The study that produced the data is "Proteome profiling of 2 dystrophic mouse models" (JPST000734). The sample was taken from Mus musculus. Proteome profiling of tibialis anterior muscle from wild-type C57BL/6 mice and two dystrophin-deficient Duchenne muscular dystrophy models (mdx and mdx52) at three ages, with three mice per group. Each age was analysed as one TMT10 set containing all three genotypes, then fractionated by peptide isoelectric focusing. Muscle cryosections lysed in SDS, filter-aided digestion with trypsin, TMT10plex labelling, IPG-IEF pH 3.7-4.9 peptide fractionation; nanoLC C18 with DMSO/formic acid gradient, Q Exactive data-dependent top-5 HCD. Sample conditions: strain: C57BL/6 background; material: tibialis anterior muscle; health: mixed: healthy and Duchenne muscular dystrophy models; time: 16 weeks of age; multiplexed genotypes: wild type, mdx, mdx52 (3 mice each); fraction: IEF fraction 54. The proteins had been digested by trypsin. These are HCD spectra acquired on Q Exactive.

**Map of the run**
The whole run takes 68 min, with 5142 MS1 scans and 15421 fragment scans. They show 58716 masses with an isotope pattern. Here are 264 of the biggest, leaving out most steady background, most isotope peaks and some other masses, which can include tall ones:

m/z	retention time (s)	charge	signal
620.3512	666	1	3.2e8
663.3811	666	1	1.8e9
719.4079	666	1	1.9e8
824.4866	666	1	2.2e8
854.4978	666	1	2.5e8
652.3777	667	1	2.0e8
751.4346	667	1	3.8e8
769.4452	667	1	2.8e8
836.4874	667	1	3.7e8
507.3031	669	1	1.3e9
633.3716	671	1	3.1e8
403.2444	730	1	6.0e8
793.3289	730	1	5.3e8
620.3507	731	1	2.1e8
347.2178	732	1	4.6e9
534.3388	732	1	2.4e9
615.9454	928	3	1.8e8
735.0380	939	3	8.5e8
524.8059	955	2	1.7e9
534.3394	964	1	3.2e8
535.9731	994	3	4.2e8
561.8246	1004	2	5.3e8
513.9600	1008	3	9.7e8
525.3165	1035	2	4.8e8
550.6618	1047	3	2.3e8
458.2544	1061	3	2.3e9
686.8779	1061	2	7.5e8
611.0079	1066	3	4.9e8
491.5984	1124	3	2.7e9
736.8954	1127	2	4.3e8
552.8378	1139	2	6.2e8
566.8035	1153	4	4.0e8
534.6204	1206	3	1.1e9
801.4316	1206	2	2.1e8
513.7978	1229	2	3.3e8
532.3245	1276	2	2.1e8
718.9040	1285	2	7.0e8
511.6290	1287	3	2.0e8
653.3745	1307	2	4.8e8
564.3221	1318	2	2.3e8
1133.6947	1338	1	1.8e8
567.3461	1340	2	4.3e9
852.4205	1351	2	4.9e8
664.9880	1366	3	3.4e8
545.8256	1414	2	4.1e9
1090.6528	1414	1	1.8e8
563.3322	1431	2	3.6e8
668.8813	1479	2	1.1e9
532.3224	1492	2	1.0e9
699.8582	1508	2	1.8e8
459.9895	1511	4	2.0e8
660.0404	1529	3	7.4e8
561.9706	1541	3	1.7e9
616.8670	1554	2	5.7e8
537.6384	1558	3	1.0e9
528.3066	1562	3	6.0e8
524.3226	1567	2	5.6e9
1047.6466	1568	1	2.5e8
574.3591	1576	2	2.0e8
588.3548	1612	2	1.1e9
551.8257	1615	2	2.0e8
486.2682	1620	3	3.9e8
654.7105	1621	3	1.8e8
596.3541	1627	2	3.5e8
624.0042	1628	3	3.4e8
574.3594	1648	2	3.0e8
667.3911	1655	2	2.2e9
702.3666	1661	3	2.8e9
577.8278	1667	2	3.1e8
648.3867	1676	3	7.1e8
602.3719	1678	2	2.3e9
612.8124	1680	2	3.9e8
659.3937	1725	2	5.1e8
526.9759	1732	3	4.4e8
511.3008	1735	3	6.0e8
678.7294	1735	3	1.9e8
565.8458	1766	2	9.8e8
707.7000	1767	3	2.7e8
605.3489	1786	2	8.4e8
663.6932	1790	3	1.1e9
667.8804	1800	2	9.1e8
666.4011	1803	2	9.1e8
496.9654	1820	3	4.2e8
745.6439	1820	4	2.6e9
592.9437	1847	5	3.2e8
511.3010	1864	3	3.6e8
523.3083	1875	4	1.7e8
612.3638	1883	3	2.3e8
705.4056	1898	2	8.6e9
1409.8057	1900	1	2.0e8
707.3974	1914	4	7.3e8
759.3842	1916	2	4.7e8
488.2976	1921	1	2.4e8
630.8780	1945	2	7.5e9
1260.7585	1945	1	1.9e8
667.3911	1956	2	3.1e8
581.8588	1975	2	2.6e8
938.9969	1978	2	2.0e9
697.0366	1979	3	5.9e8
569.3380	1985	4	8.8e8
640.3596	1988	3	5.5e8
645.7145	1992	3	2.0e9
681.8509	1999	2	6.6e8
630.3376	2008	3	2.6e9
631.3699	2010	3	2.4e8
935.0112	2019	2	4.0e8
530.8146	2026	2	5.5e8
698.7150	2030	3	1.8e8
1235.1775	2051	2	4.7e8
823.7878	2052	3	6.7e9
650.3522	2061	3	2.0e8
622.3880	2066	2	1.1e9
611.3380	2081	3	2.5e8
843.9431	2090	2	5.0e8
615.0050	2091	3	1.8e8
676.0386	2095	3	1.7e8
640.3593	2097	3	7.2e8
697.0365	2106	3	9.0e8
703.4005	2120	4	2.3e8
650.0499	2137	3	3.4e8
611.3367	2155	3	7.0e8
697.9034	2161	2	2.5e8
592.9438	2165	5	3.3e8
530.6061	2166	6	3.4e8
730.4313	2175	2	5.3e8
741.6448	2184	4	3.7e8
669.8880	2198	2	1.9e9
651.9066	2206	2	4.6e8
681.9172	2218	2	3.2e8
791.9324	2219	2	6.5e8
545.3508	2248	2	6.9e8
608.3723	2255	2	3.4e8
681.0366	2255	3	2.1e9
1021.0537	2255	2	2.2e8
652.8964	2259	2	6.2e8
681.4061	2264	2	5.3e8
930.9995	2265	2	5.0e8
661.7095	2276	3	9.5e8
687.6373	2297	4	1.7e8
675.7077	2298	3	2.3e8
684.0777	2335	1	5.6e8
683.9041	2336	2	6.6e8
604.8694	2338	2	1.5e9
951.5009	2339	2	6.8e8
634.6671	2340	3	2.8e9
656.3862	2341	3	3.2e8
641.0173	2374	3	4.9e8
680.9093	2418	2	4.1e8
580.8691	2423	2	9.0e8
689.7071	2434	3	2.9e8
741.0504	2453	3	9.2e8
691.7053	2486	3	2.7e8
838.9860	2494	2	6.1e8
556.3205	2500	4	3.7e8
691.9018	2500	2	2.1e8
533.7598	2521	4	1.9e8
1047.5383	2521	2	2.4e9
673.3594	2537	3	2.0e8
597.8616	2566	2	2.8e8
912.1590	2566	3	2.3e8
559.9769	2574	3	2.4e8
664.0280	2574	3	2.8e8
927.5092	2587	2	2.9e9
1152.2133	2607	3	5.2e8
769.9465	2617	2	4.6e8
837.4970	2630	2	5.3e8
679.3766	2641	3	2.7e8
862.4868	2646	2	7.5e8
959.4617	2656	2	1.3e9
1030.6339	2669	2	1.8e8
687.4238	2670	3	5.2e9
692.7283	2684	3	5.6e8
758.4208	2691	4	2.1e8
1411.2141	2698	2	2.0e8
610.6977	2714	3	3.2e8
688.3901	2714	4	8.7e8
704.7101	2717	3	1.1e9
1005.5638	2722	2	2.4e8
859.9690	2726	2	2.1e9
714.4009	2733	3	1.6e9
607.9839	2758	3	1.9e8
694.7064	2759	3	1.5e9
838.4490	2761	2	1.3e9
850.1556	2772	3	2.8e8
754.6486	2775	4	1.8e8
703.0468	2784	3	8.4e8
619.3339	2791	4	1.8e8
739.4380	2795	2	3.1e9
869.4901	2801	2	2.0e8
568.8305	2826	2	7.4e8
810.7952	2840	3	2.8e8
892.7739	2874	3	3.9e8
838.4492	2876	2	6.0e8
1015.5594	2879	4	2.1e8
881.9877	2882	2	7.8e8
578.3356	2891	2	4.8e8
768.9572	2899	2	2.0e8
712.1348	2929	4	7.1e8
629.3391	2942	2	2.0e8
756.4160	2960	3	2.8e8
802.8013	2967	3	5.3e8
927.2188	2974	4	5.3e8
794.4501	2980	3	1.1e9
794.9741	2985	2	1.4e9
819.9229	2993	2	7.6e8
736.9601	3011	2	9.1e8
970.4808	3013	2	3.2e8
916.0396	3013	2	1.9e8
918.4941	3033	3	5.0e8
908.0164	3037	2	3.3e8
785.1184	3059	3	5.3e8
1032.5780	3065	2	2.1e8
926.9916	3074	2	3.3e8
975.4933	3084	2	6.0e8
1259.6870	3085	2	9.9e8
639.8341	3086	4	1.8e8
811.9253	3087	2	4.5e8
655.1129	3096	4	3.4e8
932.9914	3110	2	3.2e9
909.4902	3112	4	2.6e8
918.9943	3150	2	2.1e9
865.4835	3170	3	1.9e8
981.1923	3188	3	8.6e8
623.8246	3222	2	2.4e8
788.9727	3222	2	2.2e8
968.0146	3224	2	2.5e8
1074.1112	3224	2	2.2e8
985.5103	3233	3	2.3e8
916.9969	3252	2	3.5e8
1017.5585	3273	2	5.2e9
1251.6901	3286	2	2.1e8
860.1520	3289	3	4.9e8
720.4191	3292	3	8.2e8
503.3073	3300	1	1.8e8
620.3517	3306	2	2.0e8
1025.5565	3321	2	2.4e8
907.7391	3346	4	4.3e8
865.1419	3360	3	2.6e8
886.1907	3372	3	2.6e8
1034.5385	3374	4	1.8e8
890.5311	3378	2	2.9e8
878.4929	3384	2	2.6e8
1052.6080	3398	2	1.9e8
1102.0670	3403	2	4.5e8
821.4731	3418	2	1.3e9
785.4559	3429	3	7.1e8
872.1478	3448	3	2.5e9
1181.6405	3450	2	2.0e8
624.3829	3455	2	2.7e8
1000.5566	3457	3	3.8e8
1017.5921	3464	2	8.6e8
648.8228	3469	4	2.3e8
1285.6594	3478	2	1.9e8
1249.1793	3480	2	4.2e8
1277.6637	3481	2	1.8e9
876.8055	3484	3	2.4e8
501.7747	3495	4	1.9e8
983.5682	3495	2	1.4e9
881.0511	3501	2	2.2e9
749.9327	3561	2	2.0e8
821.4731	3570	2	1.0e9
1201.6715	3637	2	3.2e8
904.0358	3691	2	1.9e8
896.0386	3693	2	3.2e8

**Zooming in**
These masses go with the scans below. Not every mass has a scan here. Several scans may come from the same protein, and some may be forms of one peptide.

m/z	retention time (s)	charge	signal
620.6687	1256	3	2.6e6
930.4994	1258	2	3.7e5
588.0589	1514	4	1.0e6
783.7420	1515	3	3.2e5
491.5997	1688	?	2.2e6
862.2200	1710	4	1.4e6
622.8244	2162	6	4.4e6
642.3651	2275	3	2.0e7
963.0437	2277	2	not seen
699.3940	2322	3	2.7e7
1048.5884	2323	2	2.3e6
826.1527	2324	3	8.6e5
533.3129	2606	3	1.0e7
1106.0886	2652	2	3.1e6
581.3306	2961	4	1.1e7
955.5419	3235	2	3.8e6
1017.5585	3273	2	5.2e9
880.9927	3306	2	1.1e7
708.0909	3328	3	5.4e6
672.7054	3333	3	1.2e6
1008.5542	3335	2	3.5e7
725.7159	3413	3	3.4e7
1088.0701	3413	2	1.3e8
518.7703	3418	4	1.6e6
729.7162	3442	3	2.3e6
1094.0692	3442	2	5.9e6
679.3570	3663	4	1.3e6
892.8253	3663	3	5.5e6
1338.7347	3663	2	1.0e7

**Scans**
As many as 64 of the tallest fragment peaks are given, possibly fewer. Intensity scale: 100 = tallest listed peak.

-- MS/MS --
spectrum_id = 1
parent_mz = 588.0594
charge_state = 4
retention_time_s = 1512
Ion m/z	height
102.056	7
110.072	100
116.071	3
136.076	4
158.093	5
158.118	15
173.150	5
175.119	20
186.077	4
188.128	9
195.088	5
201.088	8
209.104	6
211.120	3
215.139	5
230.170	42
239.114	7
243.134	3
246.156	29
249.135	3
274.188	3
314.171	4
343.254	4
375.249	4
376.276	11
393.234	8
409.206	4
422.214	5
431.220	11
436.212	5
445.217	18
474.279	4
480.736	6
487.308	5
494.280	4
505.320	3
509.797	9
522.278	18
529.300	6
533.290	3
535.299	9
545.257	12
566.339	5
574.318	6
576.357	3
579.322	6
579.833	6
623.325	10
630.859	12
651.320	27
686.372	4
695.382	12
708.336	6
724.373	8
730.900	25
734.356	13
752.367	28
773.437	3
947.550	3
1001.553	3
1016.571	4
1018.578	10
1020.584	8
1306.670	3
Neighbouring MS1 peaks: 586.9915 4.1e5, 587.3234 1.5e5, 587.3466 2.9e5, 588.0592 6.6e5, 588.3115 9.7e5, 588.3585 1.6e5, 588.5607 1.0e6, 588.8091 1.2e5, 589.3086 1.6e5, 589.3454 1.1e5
Peak labels: 102.056 [immonium E], 110.072 [immonium H], 136.076 [immonium Y], 158.093 [y1-NH3], 175.119 [y1], 201.088 [AE internal], 209.104 [HA internal], 211.120 [TH-CO internal], 215.139 [EL-CO internal], 230.170 [intact tag], 239.114 [TH internal], 243.134 [EL internal], 246.156 [y2], 314.171 [AEL internal], 393.234 [b1], 436.212 [b5-H2O++], 445.217 [b5++], 474.279 [y6++], 480.736 [b6++], 487.308 [K[TMT6plex]E internal], 494.280 [a2], 509.797 [y7++], 522.278 [b2], 533.290 [y12+++], 545.257 [b7++], 574.318 [y8++], 623.325 [a3], 630.859 [y9++], 651.320 [b3], 686.372 [y10-H2O++], 695.382 [y10++], 724.373 [a4], 730.900 [y11++], 734.356 [b4-H2O], 752.367 [b4], 947.550 [y6], 1001.553 [y7-NH3], 1018.578 [y7]
Plausible peptides:
- [TMT6plex]-YEETHAELEASQK[TMT6plex]EAR (confidence 99%)

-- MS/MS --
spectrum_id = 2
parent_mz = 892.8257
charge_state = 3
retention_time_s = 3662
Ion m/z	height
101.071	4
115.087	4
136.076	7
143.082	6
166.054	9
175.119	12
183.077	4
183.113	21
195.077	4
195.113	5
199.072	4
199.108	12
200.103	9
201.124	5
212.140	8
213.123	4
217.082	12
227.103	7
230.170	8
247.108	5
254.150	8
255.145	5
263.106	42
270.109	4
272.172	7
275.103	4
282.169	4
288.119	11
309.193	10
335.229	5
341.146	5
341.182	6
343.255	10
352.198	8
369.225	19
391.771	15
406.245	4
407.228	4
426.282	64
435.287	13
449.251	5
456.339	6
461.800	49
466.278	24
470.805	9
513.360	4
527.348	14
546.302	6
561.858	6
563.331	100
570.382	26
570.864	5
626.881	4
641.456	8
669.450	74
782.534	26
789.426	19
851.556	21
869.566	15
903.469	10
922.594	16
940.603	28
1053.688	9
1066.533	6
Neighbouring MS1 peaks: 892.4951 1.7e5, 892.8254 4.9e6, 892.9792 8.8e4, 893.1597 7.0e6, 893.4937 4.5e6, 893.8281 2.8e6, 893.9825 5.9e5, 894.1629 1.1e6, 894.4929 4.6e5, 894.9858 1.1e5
Peak labels: 101.071 [immonium Q], 115.087 [AA-CO internal], 136.076 [immonium Y], 143.082 [AA internal], 175.119 [y1], 183.113 [IS-H2O internal], 195.113 [PP internal], 199.072 [SE-H2O internal], 199.108 [PE-CO internal], 200.103 [AQ internal], 201.124 [IS internal], 217.082 [SE internal], 227.103 [PE internal], 230.170 [intact tag], 255.145 [y2-NH3], 270.109 [SEA-H2O internal], 272.172 [y2], 282.169 [y5++], 288.119 [SEA internal], 341.146 [NPE internal], 343.255 [b1], 352.198 [y3-NH3], 369.225 [y3], 449.251 [y4-NH3], 456.339 [b2], 466.278 [y4], 513.360 [b3], 546.302 [y5-NH3], 563.331 [y5], 570.382 [b4], 641.456 [a5], 669.450 [b5], 782.534 [b6], 789.426 [y7], 851.556 [b7-H2O], 869.566 [b7], 903.469 [y8], 922.594 [b8-H2O], 940.603 [b8], 1053.688 [b9], 1066.533 [y9]
Plausible peptides:
- [TMT6plex]-ILGGVISAISEAAAQYNPEPPPPR (confidence 99%)

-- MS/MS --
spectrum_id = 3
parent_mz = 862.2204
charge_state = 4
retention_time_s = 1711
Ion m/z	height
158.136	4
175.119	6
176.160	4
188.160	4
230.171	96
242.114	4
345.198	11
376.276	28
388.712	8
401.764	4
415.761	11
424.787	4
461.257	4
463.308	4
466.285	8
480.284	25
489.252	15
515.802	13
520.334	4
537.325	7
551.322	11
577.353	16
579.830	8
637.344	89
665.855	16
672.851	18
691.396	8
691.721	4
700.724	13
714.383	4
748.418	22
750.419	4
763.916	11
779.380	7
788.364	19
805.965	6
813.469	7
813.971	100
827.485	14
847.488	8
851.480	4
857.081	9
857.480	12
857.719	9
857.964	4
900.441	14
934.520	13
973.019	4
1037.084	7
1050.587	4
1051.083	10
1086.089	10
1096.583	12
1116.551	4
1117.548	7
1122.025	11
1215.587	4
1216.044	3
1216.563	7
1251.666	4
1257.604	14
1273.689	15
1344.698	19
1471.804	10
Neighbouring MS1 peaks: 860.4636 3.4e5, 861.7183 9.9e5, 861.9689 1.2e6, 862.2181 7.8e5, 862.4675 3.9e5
Peak labels: 230.171 [intact tag], 376.276 [y1], 415.761 [b4++], 463.308 [y2], 480.284 [b5++], 515.802 [b6++], 520.334 [y3], 551.322 [b7++], 577.353 [y4], 579.830 [b8++], 637.344 [b9++], 665.855 [b10++], 672.851 [y12++], 691.396 [y5], 700.724 [b15+++], 714.383 [b11++], 748.418 [y6], 763.916 [b12++], 847.488 [y7], 851.480 [y13++], 934.520 [y8], 1050.587 [b15++], 1051.083 [b15++ isotope], 1086.089 [y18++], 1273.689 [b9], 1344.698 [y12]
Plausible peptides:
- [TMT6plex]-GGK[TMT6plex]EEAAGDGPVSEK[TMT6plex]PPSESVGNGGSK[TMT6plex] isolated at M+2 (confidence 99%)

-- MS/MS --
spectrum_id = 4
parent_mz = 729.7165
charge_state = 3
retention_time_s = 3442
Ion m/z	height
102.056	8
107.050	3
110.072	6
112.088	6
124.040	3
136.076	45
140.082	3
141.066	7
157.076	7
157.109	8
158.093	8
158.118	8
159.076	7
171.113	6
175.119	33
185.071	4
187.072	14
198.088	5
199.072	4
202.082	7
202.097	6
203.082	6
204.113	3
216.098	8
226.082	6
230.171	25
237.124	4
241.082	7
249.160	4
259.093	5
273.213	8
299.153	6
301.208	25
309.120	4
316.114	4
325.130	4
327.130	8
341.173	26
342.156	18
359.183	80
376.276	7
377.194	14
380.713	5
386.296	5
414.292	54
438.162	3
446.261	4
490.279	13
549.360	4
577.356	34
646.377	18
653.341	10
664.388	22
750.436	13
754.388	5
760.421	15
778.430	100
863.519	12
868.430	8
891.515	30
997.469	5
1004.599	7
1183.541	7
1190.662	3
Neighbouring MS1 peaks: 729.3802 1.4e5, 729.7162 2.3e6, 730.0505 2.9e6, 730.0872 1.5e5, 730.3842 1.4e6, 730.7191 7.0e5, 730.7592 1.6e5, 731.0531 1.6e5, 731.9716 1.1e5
Peak labels: 102.056 [immonium E], 112.088 [immonium R-NH3], 136.076 [immonium Y], 157.109 [y1-H2O], 158.093 [y1-NH3], 159.076 [GE-CO internal], 171.113 [LG internal], 175.119 [y1], 187.072 [GE internal], 198.088 [NT-H2O internal], 202.082 [SN internal], 216.098 [NT internal], 230.171 [intact tag], 241.082 [EE-H2O internal], 259.093 [EE internal], 273.213 [a1], 301.208 [b1], 316.114 [GEE internal], 359.183 [y2-H2O], 377.194 [y2], 386.296 [a2], 414.292 [b2], 490.279 [y3], 549.360 [a3], 577.356 [b3], 646.377 [b4-H2O], 653.341 [y4], 664.388 [b4], 750.436 [a5], 754.388 [y5], 760.421 [b5-H2O], 778.430 [b5], 863.519 [a6], 868.430 [y6], 891.515 [b6], 997.469 [y7], 1004.599 [b7], 1183.541 [y9], 1190.662 [b9]
Plausible peptides:
- [TMT6plex]-ALYSNILGEENTYLW[Oxidation]R (confidence 90%)

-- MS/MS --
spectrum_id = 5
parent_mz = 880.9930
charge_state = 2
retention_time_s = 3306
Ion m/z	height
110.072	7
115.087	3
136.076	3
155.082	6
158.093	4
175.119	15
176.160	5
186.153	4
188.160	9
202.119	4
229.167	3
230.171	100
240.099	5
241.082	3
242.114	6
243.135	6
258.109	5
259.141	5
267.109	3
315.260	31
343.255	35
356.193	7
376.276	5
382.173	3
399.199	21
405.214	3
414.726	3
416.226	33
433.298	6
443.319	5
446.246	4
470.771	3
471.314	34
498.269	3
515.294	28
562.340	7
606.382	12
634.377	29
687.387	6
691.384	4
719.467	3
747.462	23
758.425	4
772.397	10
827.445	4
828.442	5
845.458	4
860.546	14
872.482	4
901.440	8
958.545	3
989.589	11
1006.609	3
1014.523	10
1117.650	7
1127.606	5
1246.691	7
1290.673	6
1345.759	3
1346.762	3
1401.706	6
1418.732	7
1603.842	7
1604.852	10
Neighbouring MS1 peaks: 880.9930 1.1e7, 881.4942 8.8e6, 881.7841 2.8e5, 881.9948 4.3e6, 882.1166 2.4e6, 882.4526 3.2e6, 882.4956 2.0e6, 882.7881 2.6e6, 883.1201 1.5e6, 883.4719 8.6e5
Peak labels: 136.076 [immonium Y], 155.082 [PG internal], 158.093 [y1-NH3], 175.119 [y1], 230.171 [intact tag], 240.099 [EQ-H2O internal], 242.114 [PGS internal], 243.135 [LE internal], 258.109 [EQ internal], 315.260 [a1], 343.255 [b1], 399.199 [y4-NH3], 405.214 [QYL internal], 416.226 [y4], 443.319 [a2], 471.314 [b2], 498.269 [y5-NH3], 515.294 [y5], 606.382 [a3], 634.377 [b3], 719.467 [a4], 747.462 [b4], 772.397 [y7], 860.546 [b5], 872.482 [precursor-NH3++], 901.440 [y8], 989.589 [b6], 1014.523 [y9], 1117.650 [b7], 1127.606 [y10], 1246.691 [b8], 1290.673 [y11], 1345.759 [b9], 1346.762 [b9 isotope], 1401.706 [y12-NH3], 1418.732 [y12]
Plausible peptides:
- [TMT6plex]-IQYLLEQEVPGSR (confidence 99%)

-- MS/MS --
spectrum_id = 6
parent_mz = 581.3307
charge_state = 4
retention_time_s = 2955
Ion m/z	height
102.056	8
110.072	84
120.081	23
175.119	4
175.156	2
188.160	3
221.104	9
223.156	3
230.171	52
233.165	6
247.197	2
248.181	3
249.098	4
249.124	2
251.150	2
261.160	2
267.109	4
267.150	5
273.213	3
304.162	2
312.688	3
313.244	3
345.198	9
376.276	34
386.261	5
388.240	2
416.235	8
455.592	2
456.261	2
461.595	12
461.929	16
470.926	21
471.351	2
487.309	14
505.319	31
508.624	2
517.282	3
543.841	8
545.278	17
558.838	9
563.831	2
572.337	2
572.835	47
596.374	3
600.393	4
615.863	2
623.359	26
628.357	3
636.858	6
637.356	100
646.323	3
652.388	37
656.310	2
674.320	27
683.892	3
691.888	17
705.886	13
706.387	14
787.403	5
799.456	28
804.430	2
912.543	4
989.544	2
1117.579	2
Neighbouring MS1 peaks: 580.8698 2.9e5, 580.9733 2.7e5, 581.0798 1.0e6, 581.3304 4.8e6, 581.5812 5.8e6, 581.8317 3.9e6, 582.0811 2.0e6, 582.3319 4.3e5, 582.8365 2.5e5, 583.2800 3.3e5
Peak labels: 102.056 [immonium E], 110.072 [immonium H], 120.081 [immonium F], 223.156 [HL-CO internal], 230.171 [intact tag], 233.165 [LF-CO internal], 249.098 [EH-H2O internal], 251.150 [HL internal], 261.160 [LF internal], 267.109 [EH internal], 345.198 [b1], 376.276 [y1], 388.240 [a2], 416.235 [b2], 470.926 [b8+++], 471.351 [IK[TMT6plex] internal], 487.309 [y2-H2O], 505.319 [y2], 508.624 [b9+++], 517.282 [a3], 545.278 [b3], 563.831 [b6-H2O++], 572.835 [b6++], 600.393 [EIK[TMT6plex] internal], 628.357 [b7-H2O++], 637.356 [b7++], 646.323 [a4], 652.388 [y3], 656.310 [b4-H2O], 674.320 [b4], 705.886 [b8++], 706.387 [b8++ isotope], 787.403 [b5], 799.456 [y4], 912.543 [y5]
Plausible peptides:
- [TMT6plex]-DAEEIK[TMT6plex]EHLFFEK[TMT6plex] (confidence 99%)

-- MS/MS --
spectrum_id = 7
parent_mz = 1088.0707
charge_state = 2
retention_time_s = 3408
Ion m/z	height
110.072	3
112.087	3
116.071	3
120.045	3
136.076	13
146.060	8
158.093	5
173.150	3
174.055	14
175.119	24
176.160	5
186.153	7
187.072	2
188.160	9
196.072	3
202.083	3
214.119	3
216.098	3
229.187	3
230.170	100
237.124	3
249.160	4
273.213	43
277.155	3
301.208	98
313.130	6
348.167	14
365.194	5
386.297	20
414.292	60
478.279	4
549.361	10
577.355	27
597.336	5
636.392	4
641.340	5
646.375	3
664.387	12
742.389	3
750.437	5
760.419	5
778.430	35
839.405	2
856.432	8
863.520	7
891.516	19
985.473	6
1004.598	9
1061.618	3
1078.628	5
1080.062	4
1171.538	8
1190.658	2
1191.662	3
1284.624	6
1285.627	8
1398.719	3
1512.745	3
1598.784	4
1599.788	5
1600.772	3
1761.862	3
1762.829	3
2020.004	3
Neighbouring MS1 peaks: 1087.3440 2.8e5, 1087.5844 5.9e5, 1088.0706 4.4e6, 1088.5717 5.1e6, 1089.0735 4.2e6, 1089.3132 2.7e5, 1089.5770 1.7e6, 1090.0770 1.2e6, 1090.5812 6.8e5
Relative to scan 4, this peptide measures about 12.00 Da lighter. Recurring here: scan 4's b2, b3, b4, b5, b6, b7, b9 and y1. Shifted by that mass: scan 4's y2 to 365.194, y3 to 478.279, y4 to 641.340, y5 to 742.389, y6 to 856.432.
Peak labels: 112.087 [immonium R-NH3], 136.076 [immonium Y], 158.093 [y1-NH3], 175.119 [y1], 187.072 [GE internal], 202.083 [SN internal], 216.098 [NT internal], 230.170 [intact tag], 249.160 [LY-CO internal], 273.213 [a1], 277.155 [LY internal], 301.208 [b1], 348.167 [y2-NH3], 365.194 [y2], 386.297 [a2], 414.292 [b2], 478.279 [y3], 549.361 [a3], 577.355 [b3], 636.392 [a4], 641.340 [y4], 646.375 [b4-H2O], 664.387 [b4], 742.389 [y5], 750.437 [a5], 760.419 [b5-H2O], 778.430 [b5], 839.405 [y6-NH3], 856.432 [y6], 863.520 [a6], 891.516 [b6], 985.473 [y7], 1004.598 [b7], 1061.618 [b8], 1171.538 [y9], 1190.658 [b9], 1191.662 [b9 isotope], 1284.624 [y10], 1285.627 [y10 isotope], 1598.784 [y13], 1599.788 [y13 isotope]
Plausible peptides:
- [TMT6plex]-ALYSNILGEENTYLW[Trp->Kynurenin]R (confidence 90%)

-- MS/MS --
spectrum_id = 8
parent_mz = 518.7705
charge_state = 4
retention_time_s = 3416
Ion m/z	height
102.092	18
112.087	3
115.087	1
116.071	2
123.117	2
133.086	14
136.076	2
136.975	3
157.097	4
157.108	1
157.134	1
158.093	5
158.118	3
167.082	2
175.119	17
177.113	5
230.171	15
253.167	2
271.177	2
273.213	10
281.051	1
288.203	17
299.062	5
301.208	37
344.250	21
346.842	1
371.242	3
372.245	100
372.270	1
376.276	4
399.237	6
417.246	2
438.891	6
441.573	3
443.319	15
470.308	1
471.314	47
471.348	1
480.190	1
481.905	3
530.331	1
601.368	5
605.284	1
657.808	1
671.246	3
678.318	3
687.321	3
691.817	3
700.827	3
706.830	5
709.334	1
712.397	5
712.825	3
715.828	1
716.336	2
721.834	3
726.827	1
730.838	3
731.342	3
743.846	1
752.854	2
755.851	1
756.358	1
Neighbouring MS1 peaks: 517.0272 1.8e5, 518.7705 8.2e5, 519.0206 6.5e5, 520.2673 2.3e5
Peak labels: 112.087 [immonium R-NH3], 136.076 [immonium Y], 157.108 [y1-H2O], 158.093 [y1-NH3], 175.119 [y1], 230.171 [intact tag], 271.177 [y2-NH3], 273.213 [a1], 288.203 [y2], 301.208 [b1], 344.250 [a2], 372.245 [b2], 399.237 [y3-H2O], 417.246 [y3], 443.319 [a3], 471.314 [b3], 530.331 [y4], 601.368 [y5], 700.827 [y13-NH3++], 709.334 [y13++], 743.846 [y14-H2O++], 752.854 [y14++]
Plausible peptides:
- [TMT6plex]-AAVPSGASTGIYEALELR with a calcium ion in place of two protons (+37.947 Da); the site is not settled (confidence 90%)

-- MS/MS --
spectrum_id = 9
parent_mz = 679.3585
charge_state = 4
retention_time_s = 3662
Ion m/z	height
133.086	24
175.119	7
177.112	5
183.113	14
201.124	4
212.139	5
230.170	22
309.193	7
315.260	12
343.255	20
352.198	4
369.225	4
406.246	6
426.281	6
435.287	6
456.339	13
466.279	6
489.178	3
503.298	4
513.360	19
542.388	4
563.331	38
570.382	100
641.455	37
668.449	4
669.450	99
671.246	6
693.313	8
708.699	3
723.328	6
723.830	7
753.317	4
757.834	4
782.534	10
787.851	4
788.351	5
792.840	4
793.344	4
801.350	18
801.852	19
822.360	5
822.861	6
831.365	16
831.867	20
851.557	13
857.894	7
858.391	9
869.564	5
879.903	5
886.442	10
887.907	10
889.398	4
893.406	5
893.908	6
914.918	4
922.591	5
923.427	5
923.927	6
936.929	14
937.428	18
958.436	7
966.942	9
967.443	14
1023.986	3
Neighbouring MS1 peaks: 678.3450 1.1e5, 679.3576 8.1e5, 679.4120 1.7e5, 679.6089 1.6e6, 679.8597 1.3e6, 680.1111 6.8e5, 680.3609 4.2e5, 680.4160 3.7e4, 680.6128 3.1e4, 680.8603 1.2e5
Compared with scan 2, the neutral mass is about 37.95 Da heavier. The peaks in common include that scan's b4, b5, b6, b7, y1, y3, y4 and y5.
Peak labels: 175.119 [y1], 183.113 [IS-H2O internal], 201.124 [IS internal], 230.170 [intact tag], 315.260 [a1], 343.255 [b1], 352.198 [y3-NH3], 369.225 [y3], 456.339 [b2], 466.279 [y4], 513.360 [b3], 542.388 [a4], 563.331 [y5], 570.382 [b4], 641.455 [a5], 669.450 [b5], 723.328 [y13++], 723.830 [y13++ isotope], 782.534 [b6], 787.851 [y14++], 788.351 [y14++ isotope], 822.360 [y15-H2O++], 822.861 [y15-H2O++ isotope], 831.365 [y15++], 831.867 [y15++ isotope], 851.557 [b7-H2O], 869.564 [b7], 887.907 [y16++], 914.918 [y17-NH3++], 922.591 [b8-H2O], 923.427 [y17++], 923.927 [y17++ isotope], 958.436 [y18-NH3++], 966.942 [y18++], 967.443 [y18++ isotope]
Plausible peptides:
- [TMT6plex]-ILGGVISAISEAAAQYNPEPPPPR with a calcium ion in place of two protons (+37.947 Da); the site is not settled (confidence 90%)

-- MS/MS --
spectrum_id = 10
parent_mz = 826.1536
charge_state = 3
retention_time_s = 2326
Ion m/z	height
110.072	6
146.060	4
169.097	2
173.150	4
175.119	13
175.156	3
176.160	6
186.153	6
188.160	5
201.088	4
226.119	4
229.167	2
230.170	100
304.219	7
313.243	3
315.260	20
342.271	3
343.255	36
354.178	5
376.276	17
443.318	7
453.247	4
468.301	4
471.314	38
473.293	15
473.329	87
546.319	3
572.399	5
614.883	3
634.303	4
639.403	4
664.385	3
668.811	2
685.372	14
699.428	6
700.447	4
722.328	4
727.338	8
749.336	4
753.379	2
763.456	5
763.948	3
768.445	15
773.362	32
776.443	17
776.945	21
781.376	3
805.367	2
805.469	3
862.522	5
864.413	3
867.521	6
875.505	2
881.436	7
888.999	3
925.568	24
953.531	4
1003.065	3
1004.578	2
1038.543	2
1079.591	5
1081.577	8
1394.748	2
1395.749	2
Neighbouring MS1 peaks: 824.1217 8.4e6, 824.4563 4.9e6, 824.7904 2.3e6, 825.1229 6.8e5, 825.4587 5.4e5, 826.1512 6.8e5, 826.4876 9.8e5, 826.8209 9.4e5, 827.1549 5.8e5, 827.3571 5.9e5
Peak labels: 169.097 [PA internal], 201.088 [AE internal], 226.119 [QP internal], 230.170 [intact tag], 315.260 [a1], 343.255 [b1], 354.178 [PQQ internal], 376.276 [y1], 443.318 [a2], 453.247 [PQQV internal], 471.314 [b2], 473.293 [DK[TMT6plex] internal], 473.329 [y2], 572.399 [y3], 639.403 [b4], 685.372 [PDK[TMT6plex]D internal], 699.428 [y8++], 768.445 [b5], 776.443 [b10++], 776.945 [b10++ isotope], 805.469 [y10++], 867.521 [b6], 888.999 [b12++], 925.568 [y6], 1079.591 [b8]
Plausible peptides:
- [TMT6plex]-IQPAEVPDK[TMT6plex]DPQQVPK[TMT6plex] (confidence 99%)

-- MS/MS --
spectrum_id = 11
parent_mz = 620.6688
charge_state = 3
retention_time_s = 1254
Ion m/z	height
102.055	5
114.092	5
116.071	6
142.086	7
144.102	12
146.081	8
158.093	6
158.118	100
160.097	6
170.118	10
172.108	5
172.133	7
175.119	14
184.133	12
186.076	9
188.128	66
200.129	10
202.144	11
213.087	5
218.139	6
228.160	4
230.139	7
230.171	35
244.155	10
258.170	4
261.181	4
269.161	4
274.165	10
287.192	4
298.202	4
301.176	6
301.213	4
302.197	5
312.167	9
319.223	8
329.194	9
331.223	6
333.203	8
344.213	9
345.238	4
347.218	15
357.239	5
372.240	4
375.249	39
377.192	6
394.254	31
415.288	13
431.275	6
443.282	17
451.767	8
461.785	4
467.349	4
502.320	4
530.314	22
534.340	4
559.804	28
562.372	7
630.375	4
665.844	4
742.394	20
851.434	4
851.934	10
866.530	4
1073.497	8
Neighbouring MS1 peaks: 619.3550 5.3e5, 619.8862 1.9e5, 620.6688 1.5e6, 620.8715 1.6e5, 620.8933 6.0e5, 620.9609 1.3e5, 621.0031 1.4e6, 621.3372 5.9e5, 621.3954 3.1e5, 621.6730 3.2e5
Peak labels: 102.055 [immonium E], 158.093 [y1-NH3], 175.119 [y1], 230.171 [intact tag], 287.192 [b1], 312.167 [y3-NH3], 329.194 [y3], 344.213 [b2], 394.254 [y5++], 415.288 [a3], 443.282 [b3], 451.767 [y6++], 502.320 [a4], 530.314 [b4], 559.804 [y8++], 665.844 [y10++], 742.394 [b6], 1073.497 [b9]
Plausible peptides:
- [TMT6plex]-GGVSPDSEDK[TMT6plex]TPGR (confidence 99%)

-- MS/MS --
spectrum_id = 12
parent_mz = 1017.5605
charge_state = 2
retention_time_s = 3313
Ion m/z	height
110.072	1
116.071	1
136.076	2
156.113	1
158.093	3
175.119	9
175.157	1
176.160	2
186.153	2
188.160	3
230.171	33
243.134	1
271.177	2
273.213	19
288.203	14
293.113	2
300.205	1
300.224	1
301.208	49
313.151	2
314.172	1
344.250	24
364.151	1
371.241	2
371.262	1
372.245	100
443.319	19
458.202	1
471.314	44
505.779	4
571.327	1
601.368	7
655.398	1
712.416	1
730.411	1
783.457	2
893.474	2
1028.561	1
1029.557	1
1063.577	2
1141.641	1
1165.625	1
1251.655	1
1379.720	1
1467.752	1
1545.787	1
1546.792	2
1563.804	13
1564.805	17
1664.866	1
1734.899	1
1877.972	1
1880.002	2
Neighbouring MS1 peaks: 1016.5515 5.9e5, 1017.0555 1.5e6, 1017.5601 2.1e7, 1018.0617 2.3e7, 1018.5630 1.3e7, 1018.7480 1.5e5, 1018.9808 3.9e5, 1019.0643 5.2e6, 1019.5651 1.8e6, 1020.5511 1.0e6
Relative to scan 8, this peptide measures about 37.95 Da lighter. Recurring here: that scan's b1, b2, b3, y1, y2 and y5.
Peak labels: 136.076 [immonium Y], 158.093 [y1-NH3], 175.119 [y1], 230.171 [intact tag], 243.134 [LE internal], 271.177 [y2-NH3], 273.213 [a1], 288.203 [y2], 293.113 [YE internal], 301.208 [b1], 313.151 [PSGA internal], 314.172 [EAL internal], 344.250 [a2], 364.151 [YEA internal], 372.245 [b2], 443.319 [a3], 471.314 [b3], 601.368 [y5], 655.398 [b5], 712.416 [b6], 730.411 [y6], 783.457 [b7], 893.474 [y7], 1028.561 [b10], 1029.557 [b10 isotope], 1063.577 [y9], 1141.641 [b11], 1251.655 [y11], 1379.720 [y13], 1545.787 [y15-H2O], 1546.792 [y15-H2O isotope], 1563.804 [y15], 1564.805 [y15 isotope]
Plausible peptides:
- [TMT6plex]-AAVPSGASTGIYEALELR (confidence 99%)

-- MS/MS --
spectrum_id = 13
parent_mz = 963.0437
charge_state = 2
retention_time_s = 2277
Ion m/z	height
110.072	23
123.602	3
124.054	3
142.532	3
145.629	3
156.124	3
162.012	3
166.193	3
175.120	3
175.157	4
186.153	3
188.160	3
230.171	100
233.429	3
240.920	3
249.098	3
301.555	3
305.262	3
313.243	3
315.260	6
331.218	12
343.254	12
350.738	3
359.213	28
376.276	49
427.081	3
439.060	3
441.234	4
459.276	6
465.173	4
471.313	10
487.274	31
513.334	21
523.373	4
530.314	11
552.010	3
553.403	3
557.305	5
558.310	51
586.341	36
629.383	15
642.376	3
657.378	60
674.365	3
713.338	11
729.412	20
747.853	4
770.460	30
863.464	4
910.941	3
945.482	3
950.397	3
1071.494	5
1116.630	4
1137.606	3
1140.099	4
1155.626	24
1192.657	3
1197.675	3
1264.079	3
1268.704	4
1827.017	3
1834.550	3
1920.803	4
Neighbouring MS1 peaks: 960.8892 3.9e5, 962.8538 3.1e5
Peak labels: 110.072 [immonium H], 230.171 [intact tag], 331.218 [a1], 359.213 [b1], 376.276 [y1], 459.276 [a2], 487.274 [b2], 513.334 [y2], 530.314 [a3], 558.310 [b3], 629.383 [a4], 642.376 [y3], 657.378 [b4], 729.412 [y4], 770.460 [b5], 945.482 [y6], 1137.606 [y8-H2O], 1155.626 [y8], 1268.704 [y9]
Plausible peptides:
- [TMT6plex]-EQAVIPLTDSEHK[TMT6plex] (confidence 99%)

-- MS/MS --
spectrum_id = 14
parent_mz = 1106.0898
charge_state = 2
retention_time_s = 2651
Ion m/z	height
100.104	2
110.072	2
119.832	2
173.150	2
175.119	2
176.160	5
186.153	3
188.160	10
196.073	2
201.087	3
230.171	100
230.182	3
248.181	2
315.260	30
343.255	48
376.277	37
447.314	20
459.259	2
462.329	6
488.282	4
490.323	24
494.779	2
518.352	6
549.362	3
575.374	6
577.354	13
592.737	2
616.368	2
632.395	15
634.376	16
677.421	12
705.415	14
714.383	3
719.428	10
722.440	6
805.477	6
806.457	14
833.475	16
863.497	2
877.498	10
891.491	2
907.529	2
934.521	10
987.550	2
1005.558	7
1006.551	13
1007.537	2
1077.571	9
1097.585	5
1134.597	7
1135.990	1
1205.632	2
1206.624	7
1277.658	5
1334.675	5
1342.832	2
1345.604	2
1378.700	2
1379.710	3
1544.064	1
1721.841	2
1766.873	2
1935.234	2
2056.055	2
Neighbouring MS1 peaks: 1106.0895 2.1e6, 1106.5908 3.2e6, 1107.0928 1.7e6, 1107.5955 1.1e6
Peak labels: 201.087 [AE internal], 230.171 [intact tag], 315.260 [a1], 343.255 [b1], 376.277 [y1], 447.314 [y2], 462.329 [a2], 490.323 [b2], 518.352 [y3], 549.362 [a3], 575.374 [y4], 577.354 [b3], 616.368 [b4-H2O], 632.395 [y5], 634.376 [b4], 677.421 [a5], 705.415 [b5], 719.428 [y6], 805.477 [a6], 806.457 [y7], 833.475 [b6], 877.498 [y8], 934.521 [b7], 987.550 [b8-H2O], 1005.558 [b8], 1006.551 [y9], 1077.571 [y10], 1097.585 [precursor-NH3++], 1134.597 [b9], 1205.632 [b10], 1206.624 [y11], 1277.658 [y12], 1334.675 [b11], 1378.700 [y13], 1379.710 [y13 isotope], 1721.841 [y17]
Plausible peptides:
- [TMT6plex]-LFSGAQTAEAEASSGGAAK[TMT6plex] (confidence 99%)

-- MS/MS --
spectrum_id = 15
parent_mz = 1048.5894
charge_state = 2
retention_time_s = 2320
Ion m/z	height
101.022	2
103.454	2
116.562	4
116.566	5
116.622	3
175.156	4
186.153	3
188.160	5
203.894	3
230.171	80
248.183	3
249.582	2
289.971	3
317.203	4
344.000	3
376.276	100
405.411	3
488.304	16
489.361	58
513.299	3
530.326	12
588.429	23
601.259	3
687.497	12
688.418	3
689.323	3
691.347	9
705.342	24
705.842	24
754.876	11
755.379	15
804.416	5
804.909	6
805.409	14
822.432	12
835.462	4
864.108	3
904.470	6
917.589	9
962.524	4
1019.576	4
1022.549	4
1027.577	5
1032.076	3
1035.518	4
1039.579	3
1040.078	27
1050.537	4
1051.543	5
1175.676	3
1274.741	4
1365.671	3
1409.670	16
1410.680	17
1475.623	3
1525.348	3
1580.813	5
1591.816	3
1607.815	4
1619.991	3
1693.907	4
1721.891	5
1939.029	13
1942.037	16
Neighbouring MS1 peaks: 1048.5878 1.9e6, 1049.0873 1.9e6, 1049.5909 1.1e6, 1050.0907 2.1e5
Peak labels: 230.171 [intact tag], 317.203 [b1], 376.276 [y1], 489.361 [y2], 513.299 [b3-NH3], 530.326 [b3], 588.429 [y3], 687.497 [y4], 705.342 [b10++], 705.842 [b10++ isotope], 754.876 [b11++], 755.379 [b11++ isotope], 804.416 [b12++], 805.409 [b5-NH3], 822.432 [b5], 904.470 [b6-NH3], 917.589 [y6], 1022.549 [a7], 1039.579 [precursor-H2O++], 1040.078 [precursor-NH3++], 1050.537 [b7], 1051.543 [b7 isotope], 1175.676 [y8], 1274.741 [y9], 1409.670 [b10], 1410.680 [b10 isotope], 1607.815 [b12]
Plausible peptides:
- [TMT6plex]-SGRYEVEETEVVIK[TMT6plex] (confidence 99%)

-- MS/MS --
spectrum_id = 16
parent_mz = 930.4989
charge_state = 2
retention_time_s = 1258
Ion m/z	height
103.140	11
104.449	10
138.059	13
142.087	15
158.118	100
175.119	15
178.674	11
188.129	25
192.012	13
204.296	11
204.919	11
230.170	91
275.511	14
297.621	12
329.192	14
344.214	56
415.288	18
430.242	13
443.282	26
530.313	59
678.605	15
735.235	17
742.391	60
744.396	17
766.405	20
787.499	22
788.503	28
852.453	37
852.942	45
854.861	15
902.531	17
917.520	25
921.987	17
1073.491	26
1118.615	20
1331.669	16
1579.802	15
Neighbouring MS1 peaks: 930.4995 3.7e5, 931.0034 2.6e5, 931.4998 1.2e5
Same neutral mass as scan 11, in a different charge state and at about the same time. Recurring here: scan 11's b2, b3, b4, b6, b9, y1 and y3.
Peak labels: 175.119 [y1], 230.170 [intact tag], 329.192 [y3], 344.214 [b2], 415.288 [a3], 430.242 [y4], 443.282 [b3], 530.313 [b4], 742.391 [b6], 766.405 [b11++], 787.499 [y5], 902.531 [y6], 921.987 [precursor-NH3++], 1073.491 [b9]
Plausible peptides:
- [TMT6plex]-GGVSPDSEDK[TMT6plex]TPGR (confidence 99%)

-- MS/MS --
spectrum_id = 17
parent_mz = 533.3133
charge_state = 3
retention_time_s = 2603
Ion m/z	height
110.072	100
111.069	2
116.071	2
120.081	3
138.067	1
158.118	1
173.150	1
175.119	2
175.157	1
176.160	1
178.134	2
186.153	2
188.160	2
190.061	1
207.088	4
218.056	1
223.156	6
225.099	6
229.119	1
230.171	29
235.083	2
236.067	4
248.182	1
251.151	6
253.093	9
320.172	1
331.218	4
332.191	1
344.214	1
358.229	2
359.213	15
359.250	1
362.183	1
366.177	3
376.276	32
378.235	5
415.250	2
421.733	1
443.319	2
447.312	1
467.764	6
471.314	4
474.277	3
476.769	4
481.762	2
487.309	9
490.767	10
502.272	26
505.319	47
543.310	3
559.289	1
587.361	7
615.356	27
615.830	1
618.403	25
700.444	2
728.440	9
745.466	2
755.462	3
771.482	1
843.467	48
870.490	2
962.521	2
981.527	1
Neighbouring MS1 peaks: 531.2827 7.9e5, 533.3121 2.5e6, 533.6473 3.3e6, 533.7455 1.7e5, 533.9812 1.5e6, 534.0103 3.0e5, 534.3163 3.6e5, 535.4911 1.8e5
Peak labels: 110.072 [immonium H], 223.156 [HL-CO internal], 225.099 [DH-CO internal], 229.119 [LD internal], 230.171 [intact tag], 251.151 [HL internal], 253.093 [DH internal], 331.218 [a1], 359.213 [b1], 359.250 [y1-NH3], 366.177 [LDH internal], 376.276 [y1], 378.235 [y4++], 474.277 [a2], 481.762 [b6-H2O++], 487.309 [y2-H2O], 490.767 [b6++], 502.272 [b2], 505.319 [y2], 587.361 [a3], 615.356 [b3], 618.403 [y3], 700.444 [a4], 728.440 [b4], 755.462 [y4], 843.467 [b5], 870.490 [y5], 962.521 [b6-H2O]
Plausible peptides:
- [TMT6plex]-EE[Methyl]LLDHLEK[TMT6plex] (confidence 90%)

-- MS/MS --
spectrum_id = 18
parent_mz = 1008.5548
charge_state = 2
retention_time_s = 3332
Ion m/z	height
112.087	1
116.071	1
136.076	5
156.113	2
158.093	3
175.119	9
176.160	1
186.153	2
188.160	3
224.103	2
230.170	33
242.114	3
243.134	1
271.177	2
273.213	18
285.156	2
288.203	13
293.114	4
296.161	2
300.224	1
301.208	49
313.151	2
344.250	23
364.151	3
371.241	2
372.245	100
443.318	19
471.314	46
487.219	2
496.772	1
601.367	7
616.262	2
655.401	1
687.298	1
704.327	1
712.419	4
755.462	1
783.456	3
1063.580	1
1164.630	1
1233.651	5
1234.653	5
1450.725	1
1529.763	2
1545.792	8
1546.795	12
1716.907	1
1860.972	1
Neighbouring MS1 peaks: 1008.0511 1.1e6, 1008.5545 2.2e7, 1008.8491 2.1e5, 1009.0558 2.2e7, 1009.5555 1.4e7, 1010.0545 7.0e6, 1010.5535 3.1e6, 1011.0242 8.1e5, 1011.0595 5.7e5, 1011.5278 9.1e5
Relative to scan 12, the neutral mass is about 18.01 Da lighter. Shared peaks include scan 12's b3, b5, b6, b7, y1, y2, y5 and y9. Moved by the same mass: scan 12's y11 to 1233.651, y15 to 1545.792.
Peak labels: 112.087 [immonium R-NH3], 136.076 [immonium Y], 158.093 [y1-NH3], 175.119 [y1], 224.103 [PSG-H2O internal], 230.170 [intact tag], 242.114 [PSG internal], 243.134 [LE internal], 271.177 [y2-NH3], 273.213 [a1], 288.203 [y2], 293.114 [YE internal], 301.208 [b1], 313.151 [PSGA internal], 344.250 [a2], 364.151 [YEA internal], 372.245 [b2], 443.318 [a3], 471.314 [b3], 601.367 [y5], 655.401 [b5], 712.419 [b6], 755.462 [a7], 783.456 [b7], 1063.580 [y9], 1164.630 [y10], 1233.651 [y11], 1234.653 [y11 isotope], 1545.792 [y15], 1546.795 [y15 isotope]
Plausible peptides:
- [TMT6plex]-AAVPSGAS[Dehydrated]TGIYEALELR (confidence 90%)

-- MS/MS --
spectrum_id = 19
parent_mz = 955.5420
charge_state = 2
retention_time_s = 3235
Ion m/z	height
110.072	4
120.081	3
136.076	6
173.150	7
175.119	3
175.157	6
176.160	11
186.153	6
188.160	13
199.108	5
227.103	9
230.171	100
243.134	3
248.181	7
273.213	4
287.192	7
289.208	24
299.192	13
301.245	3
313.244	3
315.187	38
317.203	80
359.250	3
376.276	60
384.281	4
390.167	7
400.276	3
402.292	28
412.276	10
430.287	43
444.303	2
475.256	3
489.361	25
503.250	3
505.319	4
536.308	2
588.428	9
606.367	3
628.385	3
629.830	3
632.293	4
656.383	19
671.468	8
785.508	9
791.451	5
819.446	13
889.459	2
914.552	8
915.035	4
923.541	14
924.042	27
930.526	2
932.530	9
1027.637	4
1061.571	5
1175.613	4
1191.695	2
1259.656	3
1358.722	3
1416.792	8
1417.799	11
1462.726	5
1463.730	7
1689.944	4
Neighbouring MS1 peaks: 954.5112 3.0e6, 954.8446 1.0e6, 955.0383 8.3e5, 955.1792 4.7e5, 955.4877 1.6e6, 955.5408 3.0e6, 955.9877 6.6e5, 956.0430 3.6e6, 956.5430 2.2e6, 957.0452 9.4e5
Peak labels: 136.076 [immonium Y], 199.108 [PE-CO internal], 227.103 [PE internal], 230.171 [intact tag], 243.134 [LE internal], 289.208 [a1], 317.203 [b1], 359.250 [y1-NH3], 376.276 [y1], 390.167 [PEY internal], 402.292 [a2], 412.276 [b2-H2O], 430.287 [b2], 489.361 [y2], 503.250 [LPEY internal], 588.428 [y3], 628.385 [a4], 632.293 [PEYLE internal], 656.383 [b4], 671.468 [y4-CH4SO], 785.508 [y5-CH4SO], 791.451 [a5], 819.446 [b5], 914.552 [y6-CH4SO], 923.541 [precursor-CH4SO++], 924.042 [precursor-CH4SO++ isotope], 932.530 [b6], 1027.637 [y7-CH4SO], 1061.571 [b7], 1175.613 [b8], 1416.792 [y10-CH4SO], 1417.799 [y10-CH4SO isotope]
Plausible peptides:
- [TMT6plex]-SLPEYLENM[Oxidation]VIK[TMT6plex] (confidence 99%)

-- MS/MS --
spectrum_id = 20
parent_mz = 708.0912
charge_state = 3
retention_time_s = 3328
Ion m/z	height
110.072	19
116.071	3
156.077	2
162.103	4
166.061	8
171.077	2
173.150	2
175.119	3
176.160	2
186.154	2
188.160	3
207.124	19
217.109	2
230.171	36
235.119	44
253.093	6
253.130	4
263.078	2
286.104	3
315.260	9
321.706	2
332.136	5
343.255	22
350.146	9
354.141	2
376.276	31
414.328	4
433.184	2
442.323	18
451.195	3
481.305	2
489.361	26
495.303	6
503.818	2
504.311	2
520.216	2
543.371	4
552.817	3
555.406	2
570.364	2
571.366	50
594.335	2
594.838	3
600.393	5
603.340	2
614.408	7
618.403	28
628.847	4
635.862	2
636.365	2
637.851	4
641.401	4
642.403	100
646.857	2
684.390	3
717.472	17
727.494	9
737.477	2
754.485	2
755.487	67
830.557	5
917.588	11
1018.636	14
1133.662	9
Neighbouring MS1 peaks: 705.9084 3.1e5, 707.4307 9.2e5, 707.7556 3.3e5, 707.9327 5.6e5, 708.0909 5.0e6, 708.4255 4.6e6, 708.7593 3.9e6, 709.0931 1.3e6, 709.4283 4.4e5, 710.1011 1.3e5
Peak labels: 110.072 [immonium H], 207.124 [PH-CO internal], 230.171 [intact tag], 235.119 [PH internal], 253.093 [HN[Deamidated] internal], 315.260 [a1], 343.255 [b1], 350.146 [PHN[Deamidated] internal], 354.141 [HN[Deamidated]T internal], 376.276 [y1], 414.328 [a2], 442.323 [b2], 451.195 [PHN[Deamidated]T internal], 489.361 [y2], 495.303 [b7++], 543.371 [a3], 552.817 [b8++], 571.366 [b3], 594.335 [b9-H2O++], 594.838 [b9-H2O++ isotope], 600.393 [y3-H2O], 603.340 [b9++], 614.408 [a4], 618.403 [y3], 635.862 [y9++], 636.365 [y9++ isotope], 637.851 [b10-H2O++], 642.403 [b4], 646.857 [b10++], 684.390 [y10++], 717.472 [y4], 727.494 [a5], 737.477 [b5-H2O], 755.487 [b5], 830.557 [y5], 917.588 [y6], 1018.636 [y7], 1133.662 [y8]
Plausible peptides:
- [TMT6plex]-LVEALPHN[Deamidated]TSLVELK[TMT6plex] (confidence 99%)

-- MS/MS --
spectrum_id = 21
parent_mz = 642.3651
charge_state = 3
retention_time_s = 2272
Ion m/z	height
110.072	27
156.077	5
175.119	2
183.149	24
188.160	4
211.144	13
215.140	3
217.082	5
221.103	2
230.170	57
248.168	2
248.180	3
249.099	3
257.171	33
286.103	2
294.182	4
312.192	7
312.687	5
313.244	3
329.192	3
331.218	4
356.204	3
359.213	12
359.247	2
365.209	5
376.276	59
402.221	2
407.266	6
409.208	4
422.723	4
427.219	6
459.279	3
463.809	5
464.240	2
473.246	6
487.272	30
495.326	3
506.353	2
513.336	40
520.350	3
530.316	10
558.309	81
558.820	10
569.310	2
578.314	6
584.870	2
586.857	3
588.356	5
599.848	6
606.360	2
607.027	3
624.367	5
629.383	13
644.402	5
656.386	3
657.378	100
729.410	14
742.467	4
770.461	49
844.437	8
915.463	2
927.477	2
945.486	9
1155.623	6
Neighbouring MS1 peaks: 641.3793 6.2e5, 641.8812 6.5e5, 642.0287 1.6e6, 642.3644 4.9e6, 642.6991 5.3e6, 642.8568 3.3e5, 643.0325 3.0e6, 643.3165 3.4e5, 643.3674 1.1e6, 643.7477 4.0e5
The same neutral mass as scan 13, in a different charge state and at about the same time. Shared peaks include that scan's b3, b4, b5, y1, y2, y4, y6 and y8.
Peak labels: 110.072 [immonium H], 183.149 [IP-CO internal], 211.144 [IP internal], 215.140 [LT internal], 217.082 [TD internal], 230.170 [intact tag], 257.171 [y2++], 294.182 [PLT-H2O internal], 312.192 [PLT internal], 312.687 [y3-H2O++], 331.218 [a1], 356.204 [y4-H2O++], 359.213 [b1], 359.247 [y1-NH3], 365.209 [y4++], 376.276 [y1], 422.723 [y5++], 427.219 [PLTD internal], 459.279 [a2], 464.240 [y6-H2O++], 473.246 [y6++], 487.272 [b2], 495.326 [y2-H2O], 513.336 [y2], 530.316 [a3], 558.309 [b3], 569.310 [y8-H2O++], 578.314 [y8++], 624.367 [y3-H2O], 629.383 [a4], 657.378 [b4], 729.410 [y4], 742.467 [a5], 770.461 [b5], 844.437 [y5], 927.477 [y6-H2O], 945.486 [y6], 1155.623 [y8]
Plausible peptides:
- [TMT6plex]-EQAVIPLTDSEHK[TMT6plex] (confidence 99%)

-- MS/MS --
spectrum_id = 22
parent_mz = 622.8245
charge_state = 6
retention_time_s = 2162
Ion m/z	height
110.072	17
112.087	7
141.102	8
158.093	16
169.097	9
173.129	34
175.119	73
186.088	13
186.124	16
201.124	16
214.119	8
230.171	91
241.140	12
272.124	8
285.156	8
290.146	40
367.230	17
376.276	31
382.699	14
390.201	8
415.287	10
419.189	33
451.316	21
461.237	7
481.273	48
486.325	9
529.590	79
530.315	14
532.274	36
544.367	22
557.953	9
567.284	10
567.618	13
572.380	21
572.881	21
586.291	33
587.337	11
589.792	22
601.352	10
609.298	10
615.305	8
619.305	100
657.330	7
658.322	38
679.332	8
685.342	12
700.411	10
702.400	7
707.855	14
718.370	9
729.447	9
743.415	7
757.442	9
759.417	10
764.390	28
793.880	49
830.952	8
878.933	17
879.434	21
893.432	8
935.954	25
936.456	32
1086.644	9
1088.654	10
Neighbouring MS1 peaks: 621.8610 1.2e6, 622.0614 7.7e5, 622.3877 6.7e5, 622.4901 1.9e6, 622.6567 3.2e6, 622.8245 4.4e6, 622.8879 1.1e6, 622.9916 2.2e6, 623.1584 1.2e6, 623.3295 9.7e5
Peak labels: 110.072 [immonium H], 112.087 [immonium R-NH3], 141.102 [PA-CO internal], 158.093 [y1-NH3], 169.097 [PA internal], 173.129 [VT-CO internal], 175.119 [y1], 186.088 [AN internal], 186.124 [NV-CO internal], 201.124 [VT internal], 214.119 [NV internal], 230.171 [intact tag], 241.140 [b3++], 272.124 [VGD internal], 285.156 [LGN internal], 290.146 [y2], 367.230 [b1], 382.699 [b6++], 415.287 [GK[TMT6plex] internal], 419.189 [y3], 481.273 [b3], 486.325 [AGK[TMT6plex] internal], 529.590 [b13+++], 530.315 [GK[TMT6plex]D internal], 532.274 [y4], 567.284 [b14+++], 567.618 [b14+++ isotope], 586.291 [b15+++], 587.337 [GK[TMT6plex]DG internal], 589.792 [b9++], 601.352 [AGK[TMT6plex]D internal], 619.305 [y5], 657.330 [b17+++], 658.322 [b10++], 707.855 [b11++], 718.370 [y6], 764.390 [b6], 793.880 [b13++], 878.933 [b15++], 879.434 [b15++ isotope], 893.432 [b7], 935.954 [b16++], 936.456 [b16++ isotope]
Plausible peptides:
- [TMT6plex]-HGGPADEERHVGDLGNVTAGK[TMT6plex]DGVANVSIEDR isolated at M+2 (confidence 98%)

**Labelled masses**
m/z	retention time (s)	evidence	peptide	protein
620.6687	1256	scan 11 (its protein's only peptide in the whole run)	[TMT6plex]-GGVSPDSEDK[TMT6plex]TPGR	Wbp1l (rests on one peptide)
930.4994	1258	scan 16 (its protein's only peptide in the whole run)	[TMT6plex]-GGVSPDSEDK[TMT6plex]TPGR	Wbp1l (rests on one peptide)
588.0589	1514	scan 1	[TMT6plex]-YEETHAELEASQK[TMT6plex]EAR	Myh2
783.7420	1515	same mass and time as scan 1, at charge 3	[TMT6plex]-YEETHAELEASQK[TMT6plex]EAR	Myh2
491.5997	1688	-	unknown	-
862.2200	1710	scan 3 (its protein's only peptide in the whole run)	[TMT6plex]-GGK[TMT6plex]EEAAGDGPVSEK[TMT6plex]PPSESVGNGGSK[TMT6plex] isolated at M+2	Otud7b (rests on one peptide)
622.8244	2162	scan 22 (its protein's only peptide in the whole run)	[TMT6plex]-HGGPADEERHVGDLGNVTAGK[TMT6plex]DGVANVSIEDR isolated at M+2	Sod1 (rests on one peptide)
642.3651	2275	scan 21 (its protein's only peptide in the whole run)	[TMT6plex]-EQAVIPLTDSEHK[TMT6plex]	Otud7b (or a close relative) (rests on one peptide)
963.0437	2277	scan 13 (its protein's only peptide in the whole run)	[TMT6plex]-EQAVIPLTDSEHK[TMT6plex]	Otud7b (or a close relative) (rests on one peptide)
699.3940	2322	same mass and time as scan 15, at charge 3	[TMT6plex]-SGRYEVEETEVVIK[TMT6plex]	Cald1
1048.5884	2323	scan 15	[TMT6plex]-SGRYEVEETEVVIK[TMT6plex]	Cald1
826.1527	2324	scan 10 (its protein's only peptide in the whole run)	[TMT6plex]-IQPAEVPDK[TMT6plex]DPQQVPK[TMT6plex]	Snx19 (rests on one peptide)
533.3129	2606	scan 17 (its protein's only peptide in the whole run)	[TMT6plex]-EE[Methyl]LLDHLEK[TMT6plex]	Tmod1 (rests on one peptide)
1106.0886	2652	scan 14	[TMT6plex]-LFSGAQTAEAEASSGGAAK[TMT6plex]	Myh2
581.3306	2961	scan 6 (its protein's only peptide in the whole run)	[TMT6plex]-DAEEIK[TMT6plex]EHLFFEK[TMT6plex]	Rps6ka5 (rests on one peptide)
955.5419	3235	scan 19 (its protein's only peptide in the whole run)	[TMT6plex]-SLPEYLENM[Oxidation]VIK[TMT6plex]	Thoc1 (rests on one peptide)
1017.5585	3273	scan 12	[TMT6plex]-AAVPSGASTGIYEALELR	Eno3 (or a close relative)
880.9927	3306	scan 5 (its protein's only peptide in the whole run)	[TMT6plex]-IQYLLEQEVPGSR	Ehd2 (rests on one peptide)
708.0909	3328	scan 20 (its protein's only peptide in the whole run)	[TMT6plex]-LVEALPHN[Deamidated]TSLVELK[TMT6plex]	Tmod1 (rests on one peptide)
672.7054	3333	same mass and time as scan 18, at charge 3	[TMT6plex]-AAVPSGAS[Dehydrated]TGIYEALELR	Eno3 (or a close relative)
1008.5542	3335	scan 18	[TMT6plex]-AAVPSGAS[Dehydrated]TGIYEALELR	Eno3 (or a close relative)
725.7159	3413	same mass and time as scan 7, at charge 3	[TMT6plex]-ALYSNILGEENTYLW[Trp->Kynurenin]R	Slc25a3
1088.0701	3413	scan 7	[TMT6plex]-ALYSNILGEENTYLW[Trp->Kynurenin]R	Slc25a3
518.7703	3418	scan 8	[TMT6plex]-AAVPSGASTGIYEALELR with a calcium ion in place of two protons (+37.947 Da) (unlocalised)	Eno3 (or a close relative)
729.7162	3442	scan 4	[TMT6plex]-ALYSNILGEENTYLW[Oxidation]R	Slc25a3
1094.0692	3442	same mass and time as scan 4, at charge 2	[TMT6plex]-ALYSNILGEENTYLW[Oxidation]R	Slc25a3
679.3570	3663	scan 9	[TMT6plex]-ILGGVISAISEAAAQYNPEPPPPR, carrying a calcium ion in place of two protons (+37.947 Da) at an undetermined site	Capns1
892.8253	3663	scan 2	[TMT6plex]-ILGGVISAISEAAAQYNPEPPPPR	Capns1
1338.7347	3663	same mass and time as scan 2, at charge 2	[TMT6plex]-ILGGVISAISEAAAQYNPEPPPPR	Capns1

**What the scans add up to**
- Scans 1 and 14: 2 peptides of Myosin-2 (Myh2, G3UW82). These scans cover residues 623-641 and 1467-1482 of its 1942 residues.
- Scans 3, 13 and 21: 2 peptides of OTU domain-containing protein 7B (Otud7b, B2RUR8). These scans cover residues 373-385 and 562-588 of its 840 residues. 1 of the peptides could also come from a close relative.
- Scans 17 and 20: 2 peptides of Tropomodulin-1 (Tmod1, P49813). These scans cover residues 65-73 and 272-286 of its 359 residues.